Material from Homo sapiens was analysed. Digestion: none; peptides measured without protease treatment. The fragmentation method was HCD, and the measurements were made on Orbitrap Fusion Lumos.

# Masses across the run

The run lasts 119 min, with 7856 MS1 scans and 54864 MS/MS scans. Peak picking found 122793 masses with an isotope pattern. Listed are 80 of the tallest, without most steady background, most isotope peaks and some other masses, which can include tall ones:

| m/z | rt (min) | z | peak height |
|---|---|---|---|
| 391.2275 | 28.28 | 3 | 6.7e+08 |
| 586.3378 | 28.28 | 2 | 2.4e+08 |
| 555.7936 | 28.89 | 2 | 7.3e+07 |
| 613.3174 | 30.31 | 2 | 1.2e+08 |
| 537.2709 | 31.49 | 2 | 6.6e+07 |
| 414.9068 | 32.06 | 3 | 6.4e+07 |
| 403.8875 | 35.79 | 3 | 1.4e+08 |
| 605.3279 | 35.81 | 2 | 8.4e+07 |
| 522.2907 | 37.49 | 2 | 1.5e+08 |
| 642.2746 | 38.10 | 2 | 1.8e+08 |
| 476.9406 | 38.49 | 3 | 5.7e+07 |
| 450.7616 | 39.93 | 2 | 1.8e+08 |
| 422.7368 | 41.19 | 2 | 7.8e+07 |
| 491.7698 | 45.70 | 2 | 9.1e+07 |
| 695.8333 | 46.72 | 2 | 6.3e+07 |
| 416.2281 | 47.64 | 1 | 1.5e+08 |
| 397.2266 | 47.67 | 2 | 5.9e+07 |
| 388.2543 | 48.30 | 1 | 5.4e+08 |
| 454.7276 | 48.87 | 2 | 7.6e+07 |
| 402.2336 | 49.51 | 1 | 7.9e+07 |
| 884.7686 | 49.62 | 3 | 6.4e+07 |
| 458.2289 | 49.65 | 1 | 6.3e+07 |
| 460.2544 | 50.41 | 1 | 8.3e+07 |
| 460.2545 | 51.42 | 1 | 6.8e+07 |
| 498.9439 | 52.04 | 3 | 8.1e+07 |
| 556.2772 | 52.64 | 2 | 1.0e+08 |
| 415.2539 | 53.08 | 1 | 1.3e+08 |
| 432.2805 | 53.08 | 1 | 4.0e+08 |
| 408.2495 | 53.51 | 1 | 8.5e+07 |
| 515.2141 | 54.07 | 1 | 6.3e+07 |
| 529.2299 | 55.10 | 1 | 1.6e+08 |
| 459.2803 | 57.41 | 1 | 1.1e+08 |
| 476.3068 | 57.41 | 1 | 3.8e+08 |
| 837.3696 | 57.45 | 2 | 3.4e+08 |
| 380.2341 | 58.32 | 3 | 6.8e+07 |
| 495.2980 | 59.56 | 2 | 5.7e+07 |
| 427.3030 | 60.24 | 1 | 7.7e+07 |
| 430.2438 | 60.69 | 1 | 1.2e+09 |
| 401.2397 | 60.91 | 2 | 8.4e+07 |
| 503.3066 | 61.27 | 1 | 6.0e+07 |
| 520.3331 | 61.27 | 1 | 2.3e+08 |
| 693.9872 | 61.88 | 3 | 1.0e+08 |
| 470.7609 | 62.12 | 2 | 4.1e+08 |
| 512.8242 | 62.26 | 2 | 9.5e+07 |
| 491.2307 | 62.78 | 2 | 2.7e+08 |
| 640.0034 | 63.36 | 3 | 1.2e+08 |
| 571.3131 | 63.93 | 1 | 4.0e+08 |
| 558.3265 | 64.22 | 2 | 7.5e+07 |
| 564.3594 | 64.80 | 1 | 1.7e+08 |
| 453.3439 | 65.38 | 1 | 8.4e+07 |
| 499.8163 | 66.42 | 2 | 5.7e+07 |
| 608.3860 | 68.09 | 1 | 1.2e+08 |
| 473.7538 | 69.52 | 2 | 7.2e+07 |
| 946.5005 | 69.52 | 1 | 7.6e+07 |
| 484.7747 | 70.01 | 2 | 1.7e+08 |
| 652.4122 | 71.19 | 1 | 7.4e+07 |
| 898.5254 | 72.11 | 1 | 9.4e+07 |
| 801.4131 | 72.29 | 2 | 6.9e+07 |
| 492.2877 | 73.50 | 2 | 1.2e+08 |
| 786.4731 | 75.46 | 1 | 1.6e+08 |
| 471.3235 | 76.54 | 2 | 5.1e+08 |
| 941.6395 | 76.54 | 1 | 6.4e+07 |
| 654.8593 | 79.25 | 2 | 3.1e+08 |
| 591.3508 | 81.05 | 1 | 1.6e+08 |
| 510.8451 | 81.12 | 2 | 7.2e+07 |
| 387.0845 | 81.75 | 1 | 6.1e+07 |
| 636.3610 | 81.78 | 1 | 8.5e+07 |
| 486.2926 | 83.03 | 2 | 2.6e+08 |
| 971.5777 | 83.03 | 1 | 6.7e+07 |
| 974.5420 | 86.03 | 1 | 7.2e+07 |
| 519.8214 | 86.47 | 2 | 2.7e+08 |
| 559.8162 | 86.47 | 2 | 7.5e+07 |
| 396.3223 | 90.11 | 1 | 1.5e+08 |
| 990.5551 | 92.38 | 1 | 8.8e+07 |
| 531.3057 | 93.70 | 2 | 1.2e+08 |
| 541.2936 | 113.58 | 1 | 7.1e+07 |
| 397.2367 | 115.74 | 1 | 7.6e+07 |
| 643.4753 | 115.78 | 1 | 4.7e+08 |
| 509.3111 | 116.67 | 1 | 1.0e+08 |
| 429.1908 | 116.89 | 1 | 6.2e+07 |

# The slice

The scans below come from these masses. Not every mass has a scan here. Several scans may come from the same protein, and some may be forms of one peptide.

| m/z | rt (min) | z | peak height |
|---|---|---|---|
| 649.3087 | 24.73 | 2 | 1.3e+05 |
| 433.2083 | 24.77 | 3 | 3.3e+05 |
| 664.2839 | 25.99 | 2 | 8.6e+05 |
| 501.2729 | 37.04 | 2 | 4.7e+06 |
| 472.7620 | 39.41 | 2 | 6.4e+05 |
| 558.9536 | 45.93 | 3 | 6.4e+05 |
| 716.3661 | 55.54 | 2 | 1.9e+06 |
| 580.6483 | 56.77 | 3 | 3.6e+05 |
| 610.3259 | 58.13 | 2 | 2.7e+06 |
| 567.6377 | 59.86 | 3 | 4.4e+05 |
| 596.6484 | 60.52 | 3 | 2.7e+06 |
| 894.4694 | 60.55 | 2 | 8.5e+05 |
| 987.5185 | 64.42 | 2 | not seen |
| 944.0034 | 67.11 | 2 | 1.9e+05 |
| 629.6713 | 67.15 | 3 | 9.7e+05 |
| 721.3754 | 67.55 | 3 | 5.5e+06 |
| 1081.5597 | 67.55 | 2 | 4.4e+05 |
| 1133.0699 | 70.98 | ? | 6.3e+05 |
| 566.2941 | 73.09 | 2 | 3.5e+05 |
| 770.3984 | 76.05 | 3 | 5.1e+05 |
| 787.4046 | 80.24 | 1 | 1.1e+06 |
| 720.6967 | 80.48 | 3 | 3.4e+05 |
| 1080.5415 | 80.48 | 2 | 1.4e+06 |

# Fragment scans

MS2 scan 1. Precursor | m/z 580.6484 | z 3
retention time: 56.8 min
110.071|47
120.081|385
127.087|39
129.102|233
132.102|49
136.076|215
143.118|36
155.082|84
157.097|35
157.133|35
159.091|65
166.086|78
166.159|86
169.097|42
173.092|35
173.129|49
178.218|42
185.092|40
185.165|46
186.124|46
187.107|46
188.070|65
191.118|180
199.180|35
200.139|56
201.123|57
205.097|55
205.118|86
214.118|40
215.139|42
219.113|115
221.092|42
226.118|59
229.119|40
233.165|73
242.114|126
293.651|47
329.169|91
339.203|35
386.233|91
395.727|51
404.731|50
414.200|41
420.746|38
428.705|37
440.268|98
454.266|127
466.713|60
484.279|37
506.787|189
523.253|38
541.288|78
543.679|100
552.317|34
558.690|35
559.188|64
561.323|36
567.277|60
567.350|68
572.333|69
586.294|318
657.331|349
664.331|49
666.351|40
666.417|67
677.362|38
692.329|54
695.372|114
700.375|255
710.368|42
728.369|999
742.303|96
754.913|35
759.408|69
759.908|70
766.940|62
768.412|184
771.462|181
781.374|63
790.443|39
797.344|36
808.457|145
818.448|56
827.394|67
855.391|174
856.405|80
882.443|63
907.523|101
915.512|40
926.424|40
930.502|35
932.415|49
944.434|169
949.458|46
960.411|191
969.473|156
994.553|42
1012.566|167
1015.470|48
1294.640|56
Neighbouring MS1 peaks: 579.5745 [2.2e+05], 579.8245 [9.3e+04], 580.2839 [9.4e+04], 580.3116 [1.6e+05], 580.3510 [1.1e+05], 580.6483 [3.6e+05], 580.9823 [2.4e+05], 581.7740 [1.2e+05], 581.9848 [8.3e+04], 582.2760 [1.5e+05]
Hits: {"RVSQDAAPGSPLDKLVS": "99%"}
Interpreted peaks: 205.118 = y2 +VS, 561.323 = y5 +DKL, 771.462 = y7 +PL, 386.233 = y7++, 915.512 = y9 +GS, 1012.566 = y10 +P, 506.787 = y10++, 586.294 = b5, 293.651 = b5++, 657.331 = b6 +A, 329.169 = b6++, 728.369 = b7 +A, 882.443 = b9 +PG, 969.473 = b10 +S, 1294.640 = b13 +PLD, 768.412 = b15++ +KL, 187.107 = y2-H2O, 215.139 = y4-NH3++, 420.746 = y8-H2O++, 994.553 = y10-H2O, 120.081 = b2-NH3++, 759.408 = b15-H2O++, 700.375 = a7, 127.087 = int. PG-CO, 155.082 = int. PG, 157.097 = int. SP-CO, 169.097 = int. AP, 185.092 = int. SP, 201.123 = int. LD-CO, 226.118 = int. APG, 229.119 = int. LD, 242.114 = int. PGS, 454.266 = int. PLDK, 567.277 = int. PGSPLD, 567.350 = int. PLDKL, 666.417 = int. PLDKLV, 759.908 = b15-H2O++ M+1

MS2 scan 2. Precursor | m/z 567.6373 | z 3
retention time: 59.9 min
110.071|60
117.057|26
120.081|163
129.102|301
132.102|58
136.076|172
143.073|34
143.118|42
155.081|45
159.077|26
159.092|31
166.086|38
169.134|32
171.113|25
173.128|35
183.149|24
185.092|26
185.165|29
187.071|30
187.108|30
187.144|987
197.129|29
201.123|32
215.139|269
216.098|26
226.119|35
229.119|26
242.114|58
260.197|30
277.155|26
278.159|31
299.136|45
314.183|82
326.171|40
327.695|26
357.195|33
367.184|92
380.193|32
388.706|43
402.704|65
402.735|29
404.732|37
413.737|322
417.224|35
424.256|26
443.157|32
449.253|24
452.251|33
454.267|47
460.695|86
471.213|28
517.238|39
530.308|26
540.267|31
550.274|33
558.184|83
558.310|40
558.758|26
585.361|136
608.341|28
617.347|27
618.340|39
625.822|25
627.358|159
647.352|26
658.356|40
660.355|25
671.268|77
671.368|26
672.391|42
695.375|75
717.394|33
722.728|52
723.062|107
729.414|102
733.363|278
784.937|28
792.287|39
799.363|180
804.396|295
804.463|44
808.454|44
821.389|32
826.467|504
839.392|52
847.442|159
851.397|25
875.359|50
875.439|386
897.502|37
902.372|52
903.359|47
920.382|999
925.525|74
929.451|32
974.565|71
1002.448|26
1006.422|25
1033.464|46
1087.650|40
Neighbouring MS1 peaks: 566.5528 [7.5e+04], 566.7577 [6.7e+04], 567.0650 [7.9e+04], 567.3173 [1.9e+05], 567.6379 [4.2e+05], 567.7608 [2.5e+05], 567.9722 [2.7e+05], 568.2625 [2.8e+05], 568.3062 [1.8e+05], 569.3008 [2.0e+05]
Hits: {"FRVSQDAAPGSPLDKL": "99%"}
Interpreted peaks: 132.102 = y1 +L, 260.197 = y2 +K, 585.361 = y5 +PLD, 672.391 = y6 +S, 729.414 = y7 +G, 826.467 = y8 +P, 413.737 = y8++, 897.502 = y9 +A, 449.253 = y9++, 618.340 = b5, 733.363 = b6 +D, 367.184 = b6++, 804.396 = b7 +A, 402.704 = b7++, 875.439 = b8 +A, 327.695 = y6-H2O++, 808.454 = y8-H2O, 404.732 = y8-H2O++, 847.442 = a8, 226.119 = int. APG, 242.114 = int. PGS, 326.171 = int. PLD, 452.251 = int. PGSPL, 454.267 = int. PLDK, 120.081 = Imm-F

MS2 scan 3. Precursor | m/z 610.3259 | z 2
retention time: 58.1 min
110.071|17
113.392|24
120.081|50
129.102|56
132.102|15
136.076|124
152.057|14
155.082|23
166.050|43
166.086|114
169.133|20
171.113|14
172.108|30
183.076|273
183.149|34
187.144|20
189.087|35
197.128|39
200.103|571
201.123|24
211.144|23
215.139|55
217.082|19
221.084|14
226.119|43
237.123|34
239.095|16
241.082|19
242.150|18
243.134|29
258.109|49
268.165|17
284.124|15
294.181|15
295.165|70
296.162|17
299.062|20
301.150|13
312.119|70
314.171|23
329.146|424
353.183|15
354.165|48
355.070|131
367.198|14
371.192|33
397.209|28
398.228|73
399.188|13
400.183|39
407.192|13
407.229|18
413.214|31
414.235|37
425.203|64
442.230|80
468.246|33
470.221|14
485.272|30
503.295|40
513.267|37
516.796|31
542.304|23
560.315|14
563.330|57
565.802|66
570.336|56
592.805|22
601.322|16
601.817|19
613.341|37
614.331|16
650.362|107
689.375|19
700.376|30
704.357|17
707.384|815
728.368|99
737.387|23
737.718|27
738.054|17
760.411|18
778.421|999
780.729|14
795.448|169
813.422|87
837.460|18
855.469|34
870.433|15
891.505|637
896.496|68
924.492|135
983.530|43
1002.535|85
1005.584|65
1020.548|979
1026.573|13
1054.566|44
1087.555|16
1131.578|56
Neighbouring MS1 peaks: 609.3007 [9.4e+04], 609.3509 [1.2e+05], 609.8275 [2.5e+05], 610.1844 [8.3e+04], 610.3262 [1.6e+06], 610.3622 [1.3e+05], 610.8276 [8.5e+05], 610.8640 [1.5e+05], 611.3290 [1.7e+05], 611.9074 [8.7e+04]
Hits: {"AQELAGSRIGAF": "99%"}
Interpreted peaks: 166.086 = y1 +F, 237.123 = y2 +A, 407.229 = y4 +IG, 563.330 = y5 +R, 650.362 = y6 +S, 707.384 = y7 +G, 778.421 = y8 +A, 891.505 = y9 +L, 1020.548 = y10 +E, 200.103 = b2 +AQ, 329.146 = b3 +E, 442.230 = b4 +L, 513.267 = b5 +A, 813.422 = b8 +GSR, 983.530 = b10 +IG, 1054.566 = b11 +A, 689.375 = y7-H2O, 760.411 = y8-H2O, 1002.535 = y10-H2O, 1131.578 = y11-NH3, 565.802 = y11-H2O++, 183.076 = b2-NH3, 312.119 = b3-NH3, 425.203 = b4-NH3, 172.108 = a2, 301.150 = a3, 414.235 = a4, 485.272 = a5, 1026.573 = a11, 601.322 = precursor-H2O++, 601.817 = precursor-NH3++, 171.113 = int. IG, 215.139 = int. EL-CO, 242.150 = int. LAG, 243.134 = int. EL, 258.109 = int. QE, 296.162 = int. ELA-H2O, 314.171 = int. ELA, 353.183 = int. QEL-H2O, 371.192 = int. QEL, 120.081 = Imm-F

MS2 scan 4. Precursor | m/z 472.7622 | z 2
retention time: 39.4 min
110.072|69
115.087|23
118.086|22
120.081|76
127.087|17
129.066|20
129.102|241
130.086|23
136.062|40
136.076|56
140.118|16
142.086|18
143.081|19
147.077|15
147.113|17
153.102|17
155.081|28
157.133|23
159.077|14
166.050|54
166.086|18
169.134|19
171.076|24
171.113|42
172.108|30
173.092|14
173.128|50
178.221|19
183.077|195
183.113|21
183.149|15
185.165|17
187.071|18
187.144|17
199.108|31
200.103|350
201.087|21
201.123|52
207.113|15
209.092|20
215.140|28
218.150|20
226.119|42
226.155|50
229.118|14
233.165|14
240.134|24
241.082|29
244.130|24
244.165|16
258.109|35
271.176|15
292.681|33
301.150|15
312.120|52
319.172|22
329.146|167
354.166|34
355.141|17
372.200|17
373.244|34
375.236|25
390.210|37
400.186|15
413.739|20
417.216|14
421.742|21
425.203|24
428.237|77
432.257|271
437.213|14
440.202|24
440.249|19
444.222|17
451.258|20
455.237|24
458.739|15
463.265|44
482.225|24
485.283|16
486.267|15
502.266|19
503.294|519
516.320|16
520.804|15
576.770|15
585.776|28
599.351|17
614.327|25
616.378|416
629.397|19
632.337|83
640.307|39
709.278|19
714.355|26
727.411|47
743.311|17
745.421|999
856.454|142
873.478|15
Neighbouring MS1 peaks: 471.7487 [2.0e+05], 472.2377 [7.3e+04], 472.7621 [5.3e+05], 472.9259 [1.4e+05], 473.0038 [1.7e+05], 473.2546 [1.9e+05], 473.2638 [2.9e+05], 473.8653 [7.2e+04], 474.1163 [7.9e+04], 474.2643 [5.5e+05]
Compared with scan 3, the neutral mass is about 275.13 Da lighter. The peaks in common include that scan's b2 and b3. Shifted by that mass: scan 3's y6 to 375.236 (y3 here), y7 to 432.257 (y4 here), y8 to 503.294 (y5 here), y9 to 616.378 (y6 here), y10 to 745.421 (y7 here).
Hits: {"AQELAGSRI": "99%"}
Interpreted peaks: 375.236 = y3 +SRI, 432.257 = y4 +G, 503.294 = y5 +A, 616.378 = y6 +L, 745.421 = y7 +E, 873.478 = y8 +Q, 200.103 = b2 +AQ, 329.146 = b3 +E, 271.176 = y2-NH3, 485.283 = y5-H2O, 486.267 = y5-NH3, 599.351 = y6-NH3, 727.411 = y7-H2O, 856.454 = y8-NH3, 428.237 = y8-H2O++, 183.077 = b2-NH3, 312.120 = b3-NH3, 425.203 = b4-NH3, 172.108 = a2, 301.150 = a3, 129.066 = int. AG, 258.109 = int. QE, 372.200 = int. AGSR

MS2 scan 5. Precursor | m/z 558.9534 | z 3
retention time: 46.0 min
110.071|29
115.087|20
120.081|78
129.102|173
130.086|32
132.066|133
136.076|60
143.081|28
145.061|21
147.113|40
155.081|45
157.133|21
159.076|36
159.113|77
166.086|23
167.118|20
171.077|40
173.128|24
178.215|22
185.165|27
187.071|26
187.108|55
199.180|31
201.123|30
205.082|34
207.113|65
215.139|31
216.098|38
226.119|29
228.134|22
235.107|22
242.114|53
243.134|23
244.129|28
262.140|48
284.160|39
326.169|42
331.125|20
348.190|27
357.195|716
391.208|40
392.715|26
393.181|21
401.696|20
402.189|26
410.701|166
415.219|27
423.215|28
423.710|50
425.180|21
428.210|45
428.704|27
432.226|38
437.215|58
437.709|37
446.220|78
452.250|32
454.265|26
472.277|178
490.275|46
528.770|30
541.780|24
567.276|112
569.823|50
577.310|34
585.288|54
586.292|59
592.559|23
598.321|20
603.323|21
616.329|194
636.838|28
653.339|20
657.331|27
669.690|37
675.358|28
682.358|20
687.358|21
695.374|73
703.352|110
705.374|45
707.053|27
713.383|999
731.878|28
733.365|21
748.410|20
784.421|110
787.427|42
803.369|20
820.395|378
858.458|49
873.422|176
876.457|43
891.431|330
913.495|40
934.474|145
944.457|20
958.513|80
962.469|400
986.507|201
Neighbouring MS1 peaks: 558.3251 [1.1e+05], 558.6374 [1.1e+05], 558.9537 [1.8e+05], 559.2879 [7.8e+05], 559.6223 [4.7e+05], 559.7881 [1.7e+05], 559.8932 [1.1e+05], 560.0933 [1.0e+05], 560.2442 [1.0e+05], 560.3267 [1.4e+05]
Hits: {"SFRVSQDAAPGSPLDK": "99%"}
Interpreted peaks: 147.113 = y1 +K, 262.140 = y2 +D, 472.277 = y4 +PL, 616.329 = y6 +GS, 713.383 = y7 +P, 357.195 = y7++, 784.421 = y8 +A, 392.715 = y8++, 235.107 = b2 +SF, 391.208 = b3 +R, 490.275 = b4 +V, 577.310 = b5 +S, 705.374 = b6 +Q, 820.395 = b7 +D, 410.701 = b7++, 891.431 = b8 +A, 446.220 = b8++, 962.469 = b9 +A, 129.102 = y1-H2O, 130.086 = y1-NH3, 244.129 = y2-H2O, 454.265 = y4-H2O, 598.321 = y6-H2O, 695.374 = y7-H2O, 348.190 = y7-H2O++, 687.358 = b6-H2O, 803.369 = b7-NH3, 401.696 = b7-H2O++, 402.189 = b7-NH3++, 873.422 = b8-H2O, 437.215 = b8-H2O++, 437.709 = b8-NH3++, 944.457 = b9-H2O, 207.113 = a2, 934.474 = a9, 115.087 = int. AA-CO, 143.081 = int. AA, 145.061 = int. GS, 155.081 = int. PG, 159.076 = int. DA-CO, 159.113 = int. VS-CO, 187.071 = int. DA, 187.108 = int. VS, 216.098 = int. SQ, 226.119 = int. APG, 242.114 = int. PGS, 326.169 = int. PLD, 331.125 = int. SQD, 452.250 = int. PGSPL, 567.276 = int. PGSPLD, 120.081 = Imm-F

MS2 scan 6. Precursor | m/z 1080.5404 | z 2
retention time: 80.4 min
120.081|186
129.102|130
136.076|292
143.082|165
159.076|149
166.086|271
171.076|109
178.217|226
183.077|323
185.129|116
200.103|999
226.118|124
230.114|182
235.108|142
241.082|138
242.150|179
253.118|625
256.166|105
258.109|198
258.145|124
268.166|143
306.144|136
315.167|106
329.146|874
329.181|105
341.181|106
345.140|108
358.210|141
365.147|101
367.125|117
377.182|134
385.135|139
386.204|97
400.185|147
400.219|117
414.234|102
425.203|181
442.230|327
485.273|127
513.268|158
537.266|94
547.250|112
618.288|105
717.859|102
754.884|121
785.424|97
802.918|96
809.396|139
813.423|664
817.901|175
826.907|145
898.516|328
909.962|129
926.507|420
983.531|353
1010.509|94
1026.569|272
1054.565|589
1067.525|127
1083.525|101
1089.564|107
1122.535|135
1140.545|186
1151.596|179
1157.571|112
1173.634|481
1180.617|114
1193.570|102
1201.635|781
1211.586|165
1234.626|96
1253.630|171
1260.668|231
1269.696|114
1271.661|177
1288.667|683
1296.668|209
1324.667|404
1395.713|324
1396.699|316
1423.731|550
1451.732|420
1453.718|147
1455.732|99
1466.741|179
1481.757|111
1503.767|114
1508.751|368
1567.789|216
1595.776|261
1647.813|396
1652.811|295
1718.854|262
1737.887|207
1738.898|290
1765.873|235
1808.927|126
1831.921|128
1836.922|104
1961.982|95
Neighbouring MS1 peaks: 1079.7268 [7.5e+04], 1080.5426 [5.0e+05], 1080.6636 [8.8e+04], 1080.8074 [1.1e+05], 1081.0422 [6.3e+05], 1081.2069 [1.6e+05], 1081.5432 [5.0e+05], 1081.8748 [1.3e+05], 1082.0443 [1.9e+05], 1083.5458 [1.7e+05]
Against scan 3, this peptide measures about 940.43 Da heavier. Recurring here: that scan's b2, b3, b4, b5, b8, b10, b11 and y1. Moved by the same mass: that scan's y5 to 1503.767 (y15 here), y7 to 1647.813 (y17 here), y8 to 1718.854 (y18 here), y9 to 1831.921 (y19 here).
Hits: {"AQELAGSRIGAFSYGSGLAASF": "99%"}
Interpreted peaks: 166.086 = y1 +F, 253.118 = y2 +S, 1503.767 = y15, 1647.813 = y17 +GS, 1718.854 = y18 +A, 1831.921 = y19 +L, 200.103 = b2 +AQ, 329.146 = b3 +E, 442.230 = b4 +L, 513.268 = b5 +A, 813.423 = b8 +GSR, 926.507 = b9 +I, 983.531 = b10 +G, 1054.565 = b11 +A, 1201.635 = b12 +F, 1288.667 = b13 +S, 1451.732 = b14 +Y, 1508.751 = b15 +G, 754.884 = b15++, 1595.776 = b16 +S, 1652.811 = b17 +G, 826.907 = b17++, 1765.873 = b18 +L, 1836.922 = b19 +A, 235.108 = y2-H2O, 306.144 = y3-H2O, 377.182 = y4-H2O, 183.077 = b2-NH3, 425.203 = b4-NH3, 717.859 = b14-NH3++, 817.901 = b17-H2O++, 909.962 = b19-H2O++, 414.234 = a4, 485.273 = a5, 785.424 = a8, 898.516 = a9, 1026.569 = a11, 1173.634 = a12, 1260.668 = a13, 1423.731 = a14, 1567.789 = a16, 1737.887 = a18, 1808.927 = a19, 143.082 = int. AA, 159.076 = int. AS, 185.129 = int. LA, 230.114 = int. AAS, 242.150 = int. LAG, 256.166 = int. LAA, 258.109 = int. QE, 258.145 = int. SGL, 315.167 = int. GSGL, 329.181 = int. LAGS, 365.147 = int. YGSG, 120.081 = Imm-F, 136.076 = Imm-Y, 1738.898 = a18 M+1

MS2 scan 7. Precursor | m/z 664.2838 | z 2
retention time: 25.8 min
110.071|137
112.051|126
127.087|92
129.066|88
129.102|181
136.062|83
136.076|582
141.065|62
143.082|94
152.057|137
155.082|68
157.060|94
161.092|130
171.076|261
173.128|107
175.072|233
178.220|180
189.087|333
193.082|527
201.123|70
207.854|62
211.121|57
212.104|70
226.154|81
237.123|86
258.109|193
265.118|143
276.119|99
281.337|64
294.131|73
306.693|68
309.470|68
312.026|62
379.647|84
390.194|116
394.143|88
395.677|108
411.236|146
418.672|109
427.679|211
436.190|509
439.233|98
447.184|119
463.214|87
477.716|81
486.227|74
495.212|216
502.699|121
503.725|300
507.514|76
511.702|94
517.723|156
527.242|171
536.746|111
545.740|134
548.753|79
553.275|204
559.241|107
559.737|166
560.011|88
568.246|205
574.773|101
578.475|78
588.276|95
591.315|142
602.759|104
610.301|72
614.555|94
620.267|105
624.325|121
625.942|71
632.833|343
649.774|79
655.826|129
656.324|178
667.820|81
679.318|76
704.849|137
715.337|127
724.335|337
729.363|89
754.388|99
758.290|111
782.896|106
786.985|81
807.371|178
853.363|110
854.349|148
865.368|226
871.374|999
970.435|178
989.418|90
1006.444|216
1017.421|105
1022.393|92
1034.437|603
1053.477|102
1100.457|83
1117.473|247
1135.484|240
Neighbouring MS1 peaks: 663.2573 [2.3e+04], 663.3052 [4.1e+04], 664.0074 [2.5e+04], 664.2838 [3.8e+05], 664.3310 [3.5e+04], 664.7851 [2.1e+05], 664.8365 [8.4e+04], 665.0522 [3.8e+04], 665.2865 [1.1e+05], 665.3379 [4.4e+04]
Hits: {"LSTHNGNM[Oxidation]YTSS": "99%"}
Interpreted peaks: 193.082 = y2 +SS, 294.131 = y3 +T, 201.123 = b2 +LS, 439.233 = b4 +TH, 553.275 = b5 +N, 724.335 = b7 +GN, 871.374 = b8 +M[Oxidation], 436.190 = b8++, 1034.437 = b9 +Y, 517.723 = b9++, 1135.484 = b10 +T, 568.246 = b10++, 175.072 = y2-H2O, 276.119 = y3-H2O, 807.371 = b8-CH4SO, 853.363 = b8-H2O, 854.349 = b8-NH3, 427.679 = b8-NH3++, 970.435 = b9-CH4SO, 1117.473 = b10-H2O, 559.241 = b10-H2O++, 559.737 = b10-NH3++, 602.759 = b11-H2O++, 173.128 = a2, 411.236 = a4, 1006.444 = a9, 161.092 = int. ST-CO, 171.076 = int. ST-H2O, 189.087 = int. ST, 237.123 = int. YT-CO, 265.118 = int. YT, 110.071 = Imm-H, 136.076 = Imm-Y

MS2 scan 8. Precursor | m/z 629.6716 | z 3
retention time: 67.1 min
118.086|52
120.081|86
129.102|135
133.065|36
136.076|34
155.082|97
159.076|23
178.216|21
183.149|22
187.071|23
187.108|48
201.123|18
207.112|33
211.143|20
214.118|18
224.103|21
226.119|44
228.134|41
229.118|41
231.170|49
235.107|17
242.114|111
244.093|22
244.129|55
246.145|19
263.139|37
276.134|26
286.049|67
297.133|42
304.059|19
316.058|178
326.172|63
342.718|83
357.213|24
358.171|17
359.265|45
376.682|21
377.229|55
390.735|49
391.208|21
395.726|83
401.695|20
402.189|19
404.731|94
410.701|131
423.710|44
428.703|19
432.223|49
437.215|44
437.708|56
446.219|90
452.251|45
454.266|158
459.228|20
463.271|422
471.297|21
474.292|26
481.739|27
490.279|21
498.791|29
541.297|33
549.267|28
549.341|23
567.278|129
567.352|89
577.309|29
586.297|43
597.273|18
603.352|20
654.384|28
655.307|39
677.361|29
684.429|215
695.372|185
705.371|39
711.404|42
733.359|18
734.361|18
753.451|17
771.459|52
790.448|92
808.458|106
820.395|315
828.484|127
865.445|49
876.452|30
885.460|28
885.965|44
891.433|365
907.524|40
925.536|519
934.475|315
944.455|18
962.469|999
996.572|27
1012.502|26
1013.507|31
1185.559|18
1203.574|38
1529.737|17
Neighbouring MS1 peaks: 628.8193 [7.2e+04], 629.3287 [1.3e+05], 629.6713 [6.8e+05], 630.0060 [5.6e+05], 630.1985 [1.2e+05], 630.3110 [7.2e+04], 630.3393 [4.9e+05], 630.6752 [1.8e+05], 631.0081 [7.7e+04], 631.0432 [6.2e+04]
Against scan 5, the neutral mass is about 212.15 Da heavier. Shared peaks include that scan's b4, b5, b6, b7, b7++, b8, b8++ and b9. Moved by the same mass: scan 5's y1 to 359.265 (y3 here), y2 to 474.292 (y4 here), y4 to 684.429 (y6 here), y6 to 828.484 (y8 here), y7 to 925.536 (y9 here).
Hits: {"SFRVSQDAAPGSPLDKLV": "99%"}
Interpreted peaks: 118.086 = y1 +V, 231.170 = y2 +L, 359.265 = y3 +K, 474.292 = y4 +D, 684.429 = y6 +PL, 342.718 = y6++, 771.459 = y7 +S, 828.484 = y8 +G, 925.536 = y9 +P, 463.271 = y9++, 996.572 = y10 +A, 498.791 = y10++, 235.107 = b2 +SF, 391.208 = b3 +R, 490.279 = b4 +V, 577.309 = b5 +S, 705.371 = b6 +Q, 820.395 = b7 +D, 410.701 = b7++, 891.433 = b8 +A, 446.219 = b8++, 962.469 = b9 +A, 481.739 = b9++, 1203.574 = b12 +PGS, 885.460 = b17++, 753.451 = y7-H2O, 377.229 = y7-H2O++, 907.524 = y9-H2O, 454.266 = y9-H2O++, 401.695 = b7-H2O++, 402.189 = b7-NH3++, 437.215 = b8-H2O++, 437.708 = b8-NH3++, 944.455 = b9-H2O, 1185.559 = b12-H2O, 876.452 = b17-H2O++, 207.112 = a2, 934.475 = a9, 155.082 = int. PG, 159.076 = int. DA-CO, 183.149 = int. PL-CO, 187.071 = int. DA, 187.108 = int. VS, 201.123 = int. LD-CO, 211.143 = int. PL, 224.103 = int. PGS-H2O, 226.119 = int. APG, 229.118 = int. LD, 242.114 = int. PGS, 244.093 = int. QD, 244.129 = int. DK, 326.172 = int. PLD, 357.213 = int. LDK, 452.251 = int. PGSPL, 567.278 = int. PGSPLD, 567.352 = int. PLDKL, 120.081 = Imm-F, 885.965 = b17++ M+1

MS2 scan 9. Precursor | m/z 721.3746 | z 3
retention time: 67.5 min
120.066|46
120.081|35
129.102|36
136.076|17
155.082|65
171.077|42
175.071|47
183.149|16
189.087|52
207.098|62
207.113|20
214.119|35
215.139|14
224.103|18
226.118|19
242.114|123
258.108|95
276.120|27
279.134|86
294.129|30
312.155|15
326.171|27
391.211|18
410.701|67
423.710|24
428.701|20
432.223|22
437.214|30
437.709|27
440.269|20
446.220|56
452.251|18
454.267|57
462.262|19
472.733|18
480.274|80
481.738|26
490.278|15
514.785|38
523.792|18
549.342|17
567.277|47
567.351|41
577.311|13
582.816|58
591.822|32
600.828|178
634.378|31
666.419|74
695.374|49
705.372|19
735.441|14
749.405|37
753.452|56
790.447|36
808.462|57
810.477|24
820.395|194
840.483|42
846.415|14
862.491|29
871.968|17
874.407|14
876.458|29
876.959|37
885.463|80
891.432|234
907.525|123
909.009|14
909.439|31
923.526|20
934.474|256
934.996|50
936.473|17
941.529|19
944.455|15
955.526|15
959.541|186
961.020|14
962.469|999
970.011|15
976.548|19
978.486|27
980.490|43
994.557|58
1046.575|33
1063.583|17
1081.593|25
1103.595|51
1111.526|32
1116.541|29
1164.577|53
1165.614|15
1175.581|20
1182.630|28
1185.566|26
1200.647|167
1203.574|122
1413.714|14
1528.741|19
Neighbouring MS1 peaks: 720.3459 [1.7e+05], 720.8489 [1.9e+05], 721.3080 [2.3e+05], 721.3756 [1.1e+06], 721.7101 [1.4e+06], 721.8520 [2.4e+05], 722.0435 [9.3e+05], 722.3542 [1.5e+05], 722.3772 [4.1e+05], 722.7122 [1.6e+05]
Against scan 8, the neutral mass is about 275.11 Da heavier. The peaks in common include that scan's b7, b7++, b8, b8++, b9, b9++, b12 and b17++. Shifted by that mass, divided by the ion's charge: that scan's y3 to 634.378 (y6 here), y4 to 749.405 (y7 here), y6 to 959.541 (y9 here), y6++ to 480.274 (y9++ here), y7 to 1046.575 (y10 here).
Hits: {"SFRVSQDAAPGSPLDKLVSST": "99%"}
Interpreted peaks: 120.066 = y1 +T, 207.098 = y2 +S, 294.129 = y3 +S, 634.378 = y6 +KLV, 749.405 = y7 +D, 862.491 = y8 +L, 959.541 = y9 +P, 480.274 = y9++, 1046.575 = y10 +S, 523.792 = y10++, 1103.595 = y11 +G, 1200.647 = y12 +P, 600.828 = y12++, 391.211 = b3 +SFR, 490.278 = b4 +V, 577.311 = b5 +S, 705.372 = b6 +Q, 820.395 = b7 +D, 410.701 = b7++, 891.432 = b8 +A, 446.220 = b8++, 962.469 = b9 +A, 481.738 = b9++, 1116.541 = b11 +PG, 1203.574 = b12 +S, 1413.714 = b14 +PL, 1528.741 = b15 +D, 885.463 = b17++ +KL, 934.996 = b18++ +V, 189.087 = y2-H2O, 276.120 = y3-H2O, 941.529 = y9-H2O, 514.785 = y10-H2O++, 1182.630 = y12-H2O, 591.822 = y12-H2O++, 874.407 = b8-NH3, 437.214 = b8-H2O++, 437.709 = b8-NH3++, 944.455 = b9-H2O, 472.733 = b9-H2O++, 1185.566 = b12-H2O, 876.458 = b17-H2O++, 207.113 = a2, 934.474 = a9, 1175.581 = a12, 155.082 = int. PG, 175.071 = int. SS, 224.103 = int. PGS-H2O, 226.118 = int. APG, 242.114 = int. PGS, 258.108 = int. DAA, 326.171 = int. PLD, 452.251 = int. PGSPL, 454.267 = int. PLDK, 567.277 = int. PGSPLD, 567.351 = int. PLDKL, 666.419 = int. PLDKLV, 120.081 = Imm-F, 876.959 = b17-H2O++ M+1

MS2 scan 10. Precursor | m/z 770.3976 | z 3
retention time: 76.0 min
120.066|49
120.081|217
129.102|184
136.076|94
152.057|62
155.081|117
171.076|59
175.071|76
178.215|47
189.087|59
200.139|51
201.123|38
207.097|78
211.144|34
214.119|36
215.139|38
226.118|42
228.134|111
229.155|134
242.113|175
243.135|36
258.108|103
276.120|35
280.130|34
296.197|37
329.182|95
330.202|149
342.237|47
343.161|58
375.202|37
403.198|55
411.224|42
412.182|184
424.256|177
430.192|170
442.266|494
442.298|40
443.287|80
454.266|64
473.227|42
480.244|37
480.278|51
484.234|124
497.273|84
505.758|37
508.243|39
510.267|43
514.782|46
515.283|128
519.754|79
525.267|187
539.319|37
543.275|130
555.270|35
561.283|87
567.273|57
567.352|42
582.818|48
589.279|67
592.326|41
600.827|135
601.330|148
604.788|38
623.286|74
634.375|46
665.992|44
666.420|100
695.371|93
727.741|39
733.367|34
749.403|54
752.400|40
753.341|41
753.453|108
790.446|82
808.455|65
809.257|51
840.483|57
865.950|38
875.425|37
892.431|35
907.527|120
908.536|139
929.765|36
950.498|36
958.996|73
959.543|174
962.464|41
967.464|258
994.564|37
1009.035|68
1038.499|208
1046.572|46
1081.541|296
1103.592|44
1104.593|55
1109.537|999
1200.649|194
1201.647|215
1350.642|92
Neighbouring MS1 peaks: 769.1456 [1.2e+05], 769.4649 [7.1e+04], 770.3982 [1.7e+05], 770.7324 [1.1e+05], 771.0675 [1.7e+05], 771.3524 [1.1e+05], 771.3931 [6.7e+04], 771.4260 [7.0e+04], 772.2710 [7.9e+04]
Compared with scan 9, this peptide measures about 147.07 Da heavier. Shared peaks include that scan's y6, y7, y9, y9++, y10, y11, y12 and y12++. Shifted by that mass, divided by the ion's charge: that scan's b7 to 967.464 (b8 here), b7++ to 484.234 (b8++ here), b8 to 1038.499 (b9 here), b8++ to 519.754 (b9++ here), b9 to 1109.537 (b10 here).
Hits: {"FSFRVSQDAAPGSPLDKLVSST": "99%"}
Interpreted peaks: 120.066 = y1 +T, 207.097 = y2 +S, 634.375 = y6, 749.403 = y7 +D, 375.202 = y7++, 959.543 = y9 +PL, 480.278 = y9++, 1046.572 = y10 +S, 1103.592 = y11 +G, 1200.649 = y12 +P, 600.827 = y12++, 967.464 = b8, 484.234 = b8++, 1038.499 = b9 +A, 519.754 = b9++, 1109.537 = b10 +A, 555.270 = b10++, 1350.642 = b13 +PGS, 958.996 = b18++, 189.087 = y2-H2O, 276.120 = y3-H2O, 514.782 = y10-H2O++, 1081.541 = a10, 226.118 = int. APG, 242.113 = int. PGS, 258.108 = int. DAA, 430.192 = int. VSQD, 454.266 = int. PLDK, 567.273 = int. PGSPLD, 567.352 = int. PLDKL, 666.420 = int. PLDKLV, 120.081 = Imm-F, 601.330 = y12++ M+1, 1104.593 = y11 M+1, 1201.647 = y12 M+1

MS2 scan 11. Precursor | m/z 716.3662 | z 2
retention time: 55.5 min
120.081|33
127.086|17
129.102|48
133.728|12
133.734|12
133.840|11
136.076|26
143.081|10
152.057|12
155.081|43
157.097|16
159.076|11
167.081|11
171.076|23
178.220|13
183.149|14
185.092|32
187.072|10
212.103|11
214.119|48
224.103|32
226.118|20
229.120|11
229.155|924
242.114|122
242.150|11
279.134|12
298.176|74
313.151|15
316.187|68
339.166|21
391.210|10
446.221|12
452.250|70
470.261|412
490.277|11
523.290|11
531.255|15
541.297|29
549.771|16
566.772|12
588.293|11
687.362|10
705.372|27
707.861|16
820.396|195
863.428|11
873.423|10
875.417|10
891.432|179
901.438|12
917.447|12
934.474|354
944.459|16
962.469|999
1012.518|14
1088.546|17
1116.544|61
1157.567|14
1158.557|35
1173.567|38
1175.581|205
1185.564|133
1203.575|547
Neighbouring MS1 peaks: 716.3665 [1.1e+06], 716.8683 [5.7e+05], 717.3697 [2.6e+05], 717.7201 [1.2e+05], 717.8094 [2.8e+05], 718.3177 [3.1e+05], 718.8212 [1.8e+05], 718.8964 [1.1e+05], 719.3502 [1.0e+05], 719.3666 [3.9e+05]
Compared with scan 5, this peptide measures about 243.12 Da lighter. Shared peaks include that scan's b3, b4, b6, b7, b8, b8++ and b9. Moved by the same mass: that scan's y4 to 229.155 (y2 here), y7 to 470.261 (y5 here), y8 to 541.297 (y6 here).
Hits: {"SFRVSQDAAPGSPL": "99%"}
Interpreted peaks: 229.155 = y2 +PL, 316.187 = y3 +S, 470.261 = y5 +PG, 541.297 = y6 +A, 391.210 = b3 +SFR, 490.277 = b4 +V, 705.372 = b6 +SQ, 820.396 = b7 +D, 891.432 = b8 +A, 446.221 = b8++, 962.469 = b9 +A, 1116.544 = b11 +PG, 1203.575 = b12 +S, 298.176 = y3-H2O, 452.250 = y5-H2O, 523.290 = y6-H2O, 687.362 = b6-H2O, 873.423 = b8-H2O, 944.459 = b9-H2O, 549.771 = b11-H2O++, 1185.564 = b12-H2O, 934.474 = a9, 1088.546 = a11, 1175.581 = a12, 127.086 = int. PG-CO, 143.081 = int. AA, 155.081 = int. PG, 157.097 = int. SP-CO, 159.076 = int. DA-CO, 167.081 = int. SP-H2O, 185.092 = int. SP, 187.072 = int. DA, 224.103 = int. PGS-H2O, 226.118 = int. APG, 242.114 = int. PGS, 313.151 = int. APGS, 339.166 = int. PGSP, 120.081 = Imm-F

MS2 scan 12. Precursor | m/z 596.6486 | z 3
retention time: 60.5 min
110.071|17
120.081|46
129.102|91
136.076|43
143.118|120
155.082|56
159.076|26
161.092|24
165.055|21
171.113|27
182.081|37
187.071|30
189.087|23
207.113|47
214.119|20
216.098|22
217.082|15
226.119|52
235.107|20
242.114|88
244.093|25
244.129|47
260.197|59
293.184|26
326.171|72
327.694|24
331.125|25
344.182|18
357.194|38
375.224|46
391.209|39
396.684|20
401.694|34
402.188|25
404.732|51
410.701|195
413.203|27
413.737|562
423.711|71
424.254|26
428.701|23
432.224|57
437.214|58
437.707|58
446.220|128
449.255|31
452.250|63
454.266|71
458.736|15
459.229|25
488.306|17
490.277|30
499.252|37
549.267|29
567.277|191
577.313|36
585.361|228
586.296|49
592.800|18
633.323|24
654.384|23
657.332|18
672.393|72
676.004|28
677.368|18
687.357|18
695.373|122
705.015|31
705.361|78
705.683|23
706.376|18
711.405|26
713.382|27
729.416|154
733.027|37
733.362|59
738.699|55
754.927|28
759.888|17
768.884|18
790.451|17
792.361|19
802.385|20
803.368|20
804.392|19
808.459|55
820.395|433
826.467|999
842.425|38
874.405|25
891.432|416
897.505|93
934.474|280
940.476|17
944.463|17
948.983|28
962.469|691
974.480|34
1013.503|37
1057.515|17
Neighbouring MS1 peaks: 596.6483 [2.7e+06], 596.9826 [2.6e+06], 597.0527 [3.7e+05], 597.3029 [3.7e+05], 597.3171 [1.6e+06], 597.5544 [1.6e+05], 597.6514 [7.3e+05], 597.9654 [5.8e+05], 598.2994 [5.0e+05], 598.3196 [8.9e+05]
Compared with scan 2, the neutral mass is about 87.03 Da heavier. The peaks in common include scan 2's y2, y5, y6, y7, y8, y8++, y9 and y9++. Moved by the same mass, divided by the ion's charge: that scan's b5 to 705.361 (b6 here), b6 to 820.395 (b7 here), b6++ to 410.701 (b7++ here), b7 to 891.432 (b8 here), b7++ to 446.220 (b8++ here).
Hits: {"SFRVSQDAAPGSPLDKL": "99%"}
Interpreted peaks: 260.197 = y2 +KL, 375.224 = y3 +D, 488.306 = y4 +L, 585.361 = y5 +P, 293.184 = y5++, 672.393 = y6 +S, 729.416 = y7 +G, 826.467 = y8 +P, 413.737 = y8++, 897.505 = y9 +A, 449.255 = y9++, 235.107 = b2 +SF, 391.209 = b3 +R, 490.277 = b4 +V, 577.313 = b5 +S, 705.361 = b6 +Q, 820.395 = b7 +D, 410.701 = b7++, 891.432 = b8 +A, 446.220 = b8++, 962.469 = b9 +A, 654.384 = y6-H2O, 327.694 = y6-H2O++, 711.405 = y7-H2O, 808.459 = y8-H2O, 404.732 = y8-H2O++, 687.357 = b6-H2O, 344.182 = b6-H2O++, 802.385 = b7-H2O, 803.368 = b7-NH3, 401.694 = b7-H2O++, 402.188 = b7-NH3++, 874.405 = b8-NH3, 437.214 = b8-H2O++, 437.707 = b8-NH3++, 944.463 = b9-H2O, 207.113 = a2, 934.474 = a9, 155.082 = int. PG, 159.076 = int. DA-CO, 187.071 = int. DA, 216.098 = int. SQ, 226.119 = int. APG, 242.114 = int. PGS, 244.093 = int. QD, 244.129 = int. DK, 326.171 = int. PLD, 331.125 = int. SQD, 413.203 = int. SPLD, 452.250 = int. PGSPL, 454.266 = int. PLDK, 567.277 = int. PGSPLD, 120.081 = Imm-F

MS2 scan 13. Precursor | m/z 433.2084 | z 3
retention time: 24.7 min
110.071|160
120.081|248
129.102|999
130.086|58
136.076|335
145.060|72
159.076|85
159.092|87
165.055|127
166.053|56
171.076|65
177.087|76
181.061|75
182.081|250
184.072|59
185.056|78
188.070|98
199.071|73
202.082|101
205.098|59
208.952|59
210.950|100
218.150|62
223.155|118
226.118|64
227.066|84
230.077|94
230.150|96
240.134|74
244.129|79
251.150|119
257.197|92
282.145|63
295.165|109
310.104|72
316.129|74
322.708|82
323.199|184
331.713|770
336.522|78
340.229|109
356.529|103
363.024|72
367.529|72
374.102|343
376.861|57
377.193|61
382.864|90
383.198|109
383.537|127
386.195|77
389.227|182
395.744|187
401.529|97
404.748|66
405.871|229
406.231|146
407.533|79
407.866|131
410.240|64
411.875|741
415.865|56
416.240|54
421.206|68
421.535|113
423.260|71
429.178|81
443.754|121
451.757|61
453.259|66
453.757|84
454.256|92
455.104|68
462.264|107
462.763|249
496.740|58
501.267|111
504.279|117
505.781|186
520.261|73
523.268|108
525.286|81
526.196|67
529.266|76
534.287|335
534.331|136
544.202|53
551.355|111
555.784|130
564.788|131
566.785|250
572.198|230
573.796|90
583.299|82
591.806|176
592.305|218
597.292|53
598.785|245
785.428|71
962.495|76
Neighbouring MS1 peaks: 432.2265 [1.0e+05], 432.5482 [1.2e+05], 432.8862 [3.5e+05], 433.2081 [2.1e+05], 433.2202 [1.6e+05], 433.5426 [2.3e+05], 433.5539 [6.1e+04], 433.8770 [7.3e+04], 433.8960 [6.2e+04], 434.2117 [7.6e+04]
Hits: {"[Gln->pyro-Glu]-QDM[Oxidation]FDKKTKAS": "99%"}
Interpreted peaks: 177.087 = y2 +AS, 406.231 = y4 +TK, 331.713 = y6++ +KK, 389.227 = y7++ +D, 462.763 = y8++ +F, 227.066 = b2 +[Gln->pyro-Glu]-QD, 374.102 = b3 +M[Oxidation], 159.076 = y2-H2O, 322.708 = y6-H2O++, 323.199 = y6-NH3++, 453.757 = y8-H2O++, 310.104 = b3-CH4SO, 572.198 = b5-CH4SO, 199.071 = a2, 411.875 = precursor-CH4SO+++, 120.081 = Imm-F, 454.256 = y8-H2O++ M+1

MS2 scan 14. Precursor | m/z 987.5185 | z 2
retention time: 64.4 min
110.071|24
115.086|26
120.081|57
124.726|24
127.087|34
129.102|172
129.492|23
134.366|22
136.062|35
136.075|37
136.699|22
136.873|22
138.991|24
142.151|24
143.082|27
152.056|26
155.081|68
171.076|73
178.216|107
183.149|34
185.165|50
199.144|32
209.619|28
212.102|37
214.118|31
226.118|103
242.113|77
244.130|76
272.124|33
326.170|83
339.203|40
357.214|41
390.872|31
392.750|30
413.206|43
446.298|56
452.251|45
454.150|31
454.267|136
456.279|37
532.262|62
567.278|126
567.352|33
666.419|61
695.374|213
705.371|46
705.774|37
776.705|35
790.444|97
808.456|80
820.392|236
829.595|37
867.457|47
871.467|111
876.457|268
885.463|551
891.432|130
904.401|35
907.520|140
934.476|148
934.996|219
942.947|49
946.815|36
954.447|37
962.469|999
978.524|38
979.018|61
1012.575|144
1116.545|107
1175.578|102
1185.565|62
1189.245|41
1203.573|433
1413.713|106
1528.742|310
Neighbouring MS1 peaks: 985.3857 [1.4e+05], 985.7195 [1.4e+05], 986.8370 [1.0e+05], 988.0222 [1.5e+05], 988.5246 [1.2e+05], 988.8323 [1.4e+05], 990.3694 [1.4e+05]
Against scan 8, this peptide measures about 87.03 Da heavier. Recurring here: scan 8's b6, b7, b8, b9, b12 and b17++. Moved by the same mass: scan 8's y3 to 446.298 (y4 here), y9 to 1012.575 (y10 here).
Hits: {"SFRVSQDAAPGSPLDKLVS": "99%"}
Interpreted peaks: 446.298 = y4, 1012.575 = y10, 705.371 = b6, 820.392 = b7 +D, 891.432 = b8 +A, 962.469 = b9 +A, 1116.545 = b11 +PG, 1203.573 = b12 +S, 1413.713 = b14 +PL, 1528.742 = b15 +D, 885.463 = b17++ +KL, 934.996 = b18++ +V, 1185.565 = b12-H2O, 876.457 = b17-H2O++, 934.476 = a9, 1175.578 = a12, 115.086 = int. AA-CO, 127.087 = int. PG-CO, 143.082 = int. AA, 155.081 = int. PG, 226.118 = int. APG, 242.113 = int. PGS, 244.130 = int. DK, 326.170 = int. PLD, 357.214 = int. LDK, 413.206 = int. SPLD, 452.251 = int. PGSPL, 454.267 = int. PLDK, 456.279 = int. DKLV, 567.278 = int. PGSPLD, 567.352 = int. PLDKL, 666.419 = int. PLDKLV, 120.081 = Imm-F

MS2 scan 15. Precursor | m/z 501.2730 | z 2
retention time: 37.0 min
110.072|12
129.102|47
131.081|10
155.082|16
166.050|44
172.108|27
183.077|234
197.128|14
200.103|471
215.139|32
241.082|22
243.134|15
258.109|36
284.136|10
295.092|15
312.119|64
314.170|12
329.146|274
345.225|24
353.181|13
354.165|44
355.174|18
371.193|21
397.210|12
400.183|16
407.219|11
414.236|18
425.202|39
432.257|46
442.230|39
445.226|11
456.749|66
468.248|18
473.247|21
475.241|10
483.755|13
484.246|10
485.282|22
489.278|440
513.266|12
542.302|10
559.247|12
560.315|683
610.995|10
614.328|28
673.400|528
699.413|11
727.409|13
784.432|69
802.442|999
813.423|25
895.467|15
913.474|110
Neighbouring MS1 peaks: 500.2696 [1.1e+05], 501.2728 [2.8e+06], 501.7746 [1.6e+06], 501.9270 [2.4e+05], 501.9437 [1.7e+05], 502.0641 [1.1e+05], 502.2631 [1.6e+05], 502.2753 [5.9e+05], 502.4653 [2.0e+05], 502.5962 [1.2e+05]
Compared with scan 4, this peptide measures about 57.02 Da heavier. The peaks in common include that scan's b2 and b3. Shifted by that mass: that scan's y3 to 432.257 (y4 here), y4 to 489.278 (y5 here), y5 to 560.315 (y6 here), y6 to 673.400 (y7 here), y7 to 802.442 (y8 here).
Hits: {"AQELAGSRIG": "99%"}
Interpreted peaks: 345.225 = y3 +RIG, 432.257 = y4 +S, 489.278 = y5 +G, 560.315 = y6 +A, 673.400 = y7 +L, 802.442 = y8 +E, 200.103 = b2 +AQ, 329.146 = b3 +E, 442.230 = b4 +L, 513.266 = b5 +A, 813.423 = b8 +GSR, 542.302 = y6-H2O, 784.432 = y8-H2O, 913.474 = y9-NH3, 456.749 = y9-H2O++, 183.077 = b2-NH3, 312.119 = b3-NH3, 425.202 = b4-NH3, 172.108 = a2, 414.236 = a4, 215.139 = int. EL-CO, 243.134 = int. EL, 258.109 = int. QE, 314.170 = int. ELA, 353.181 = int. QEL-H2O, 371.193 = int. QEL

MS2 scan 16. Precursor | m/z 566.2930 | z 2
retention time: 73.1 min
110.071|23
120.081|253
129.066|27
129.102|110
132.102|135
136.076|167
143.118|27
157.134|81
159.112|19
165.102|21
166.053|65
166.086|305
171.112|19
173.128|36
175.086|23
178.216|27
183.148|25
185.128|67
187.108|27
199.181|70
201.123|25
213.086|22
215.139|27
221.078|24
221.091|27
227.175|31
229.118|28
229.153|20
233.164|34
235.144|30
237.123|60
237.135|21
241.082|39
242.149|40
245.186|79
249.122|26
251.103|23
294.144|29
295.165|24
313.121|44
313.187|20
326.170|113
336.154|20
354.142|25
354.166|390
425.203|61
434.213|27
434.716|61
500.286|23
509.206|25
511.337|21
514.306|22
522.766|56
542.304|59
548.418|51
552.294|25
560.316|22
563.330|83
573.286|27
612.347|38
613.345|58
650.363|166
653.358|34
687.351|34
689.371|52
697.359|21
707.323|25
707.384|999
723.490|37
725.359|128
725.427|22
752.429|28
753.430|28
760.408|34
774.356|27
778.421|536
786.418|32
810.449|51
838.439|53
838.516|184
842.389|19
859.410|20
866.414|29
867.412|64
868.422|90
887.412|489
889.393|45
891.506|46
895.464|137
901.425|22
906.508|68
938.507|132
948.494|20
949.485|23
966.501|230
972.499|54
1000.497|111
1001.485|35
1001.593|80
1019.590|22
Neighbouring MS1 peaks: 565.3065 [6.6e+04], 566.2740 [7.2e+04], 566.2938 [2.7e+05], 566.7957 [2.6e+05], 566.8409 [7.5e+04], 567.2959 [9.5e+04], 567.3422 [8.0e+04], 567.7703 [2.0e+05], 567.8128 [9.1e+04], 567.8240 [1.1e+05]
Relative to scan 3, the neutral mass is about 88.07 Da lighter. The peaks in common include scan 3's y1, y2, y5, y6, y7, y8 and y9. Moved by the same mass: scan 3's b3 to 241.082 (b2 here), b4 to 354.166 (b3 here), b5 to 425.203 (b4 here), b8 to 725.359 (b7 here), b10 to 895.464 (b9 here).
Hits: {"[Gln->pyro-Glu]-QELAGSRIGAF": "99%"}
Interpreted peaks: 166.086 = y1 +F, 237.123 = y2 +A, 294.144 = y3 +G, 563.330 = y5 +RI, 650.363 = y6 +S, 707.384 = y7 +G, 778.421 = y8 +A, 891.506 = y9 +L, 241.082 = b2 +[Gln->pyro-Glu]-QE, 354.166 = b3 +L, 425.203 = b4 +A, 725.359 = b7 +GSR, 838.439 = b8 +I, 895.464 = b9 +G, 966.501 = b10 +A, 689.371 = y7-H2O, 760.408 = y8-H2O, 336.154 = b3-H2O, 948.494 = b10-H2O, 213.086 = a2, 326.170 = a3, 697.359 = a7, 810.449 = a8, 938.507 = a10, 129.066 = int. AG, 143.118 = int. IG-CO, 157.134 = int. LA-CO, 171.112 = int. IG, 185.128 = int. LA, 242.149 = int. LAG, 120.081 = Imm-F

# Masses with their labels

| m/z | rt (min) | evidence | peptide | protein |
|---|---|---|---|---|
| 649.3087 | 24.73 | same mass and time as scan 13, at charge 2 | [Gln->pyro-Glu]-QDM[Oxidation]FDKKTKAS | HMGCS2 |
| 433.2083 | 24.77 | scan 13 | [Gln->pyro-Glu]-QDM[Oxidation]FDKKTKAS | HMGCS2 |
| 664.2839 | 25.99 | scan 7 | LSTHNGNM[Oxidation]YTSS | HMGCS2 |
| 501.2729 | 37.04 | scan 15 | AQELAGSRIG | HMGCS2 |
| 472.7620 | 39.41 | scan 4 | AQELAGSRI | HMGCS2 |
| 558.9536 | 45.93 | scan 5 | SFRVSQDAAPGSPLDK | HMGCS2 |
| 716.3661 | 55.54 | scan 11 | SFRVSQDAAPGSPL | HMGCS2 |
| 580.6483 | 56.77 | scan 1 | RVSQDAAPGSPLDKLVS | HMGCS2 |
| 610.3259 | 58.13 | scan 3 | AQELAGSRIGAF | HMGCS2 |
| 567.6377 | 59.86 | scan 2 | FRVSQDAAPGSPLDKL | HMGCS2 |
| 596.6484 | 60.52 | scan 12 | SFRVSQDAAPGSPLDKL | HMGCS2 |
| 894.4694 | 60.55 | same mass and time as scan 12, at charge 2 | SFRVSQDAAPGSPLDKL | HMGCS2 |
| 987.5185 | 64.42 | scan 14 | SFRVSQDAAPGSPLDKLVS | HMGCS2 |
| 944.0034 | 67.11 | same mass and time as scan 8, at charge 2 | SFRVSQDAAPGSPLDKLV | HMGCS2 |
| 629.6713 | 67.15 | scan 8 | SFRVSQDAAPGSPLDKLV | HMGCS2 |
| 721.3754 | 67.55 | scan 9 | SFRVSQDAAPGSPLDKLVSST | HMGCS2 |
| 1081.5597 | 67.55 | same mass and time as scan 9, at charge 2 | SFRVSQDAAPGSPLDKLVSST | HMGCS2 |
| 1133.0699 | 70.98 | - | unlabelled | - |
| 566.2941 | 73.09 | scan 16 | [Gln->pyro-Glu]-QELAGSRIGAF | HMGCS2 |
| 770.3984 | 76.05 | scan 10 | FSFRVSQDAAPGSPLDKLVSST | HMGCS2 |
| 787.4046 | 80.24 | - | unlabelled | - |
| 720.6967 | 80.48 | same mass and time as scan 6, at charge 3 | AQELAGSRIGAFSYGSGLAASF | HMGCS2 |
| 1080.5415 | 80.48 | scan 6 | AQELAGSRIGAFSYGSGLAASF | HMGCS2 |

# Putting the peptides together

- Scans 1, 2, 3, 4, 5, 6, 7, 8, 9, 10, 11, 12, 13, 14, 15 and 16: 16 peptides of Hydroxymethylglutaryl-CoA synthase, mitochondrial (HMGCS2, P54868). These scans cover residues 361-371, 374-385 and 399-442 of its 508 residues.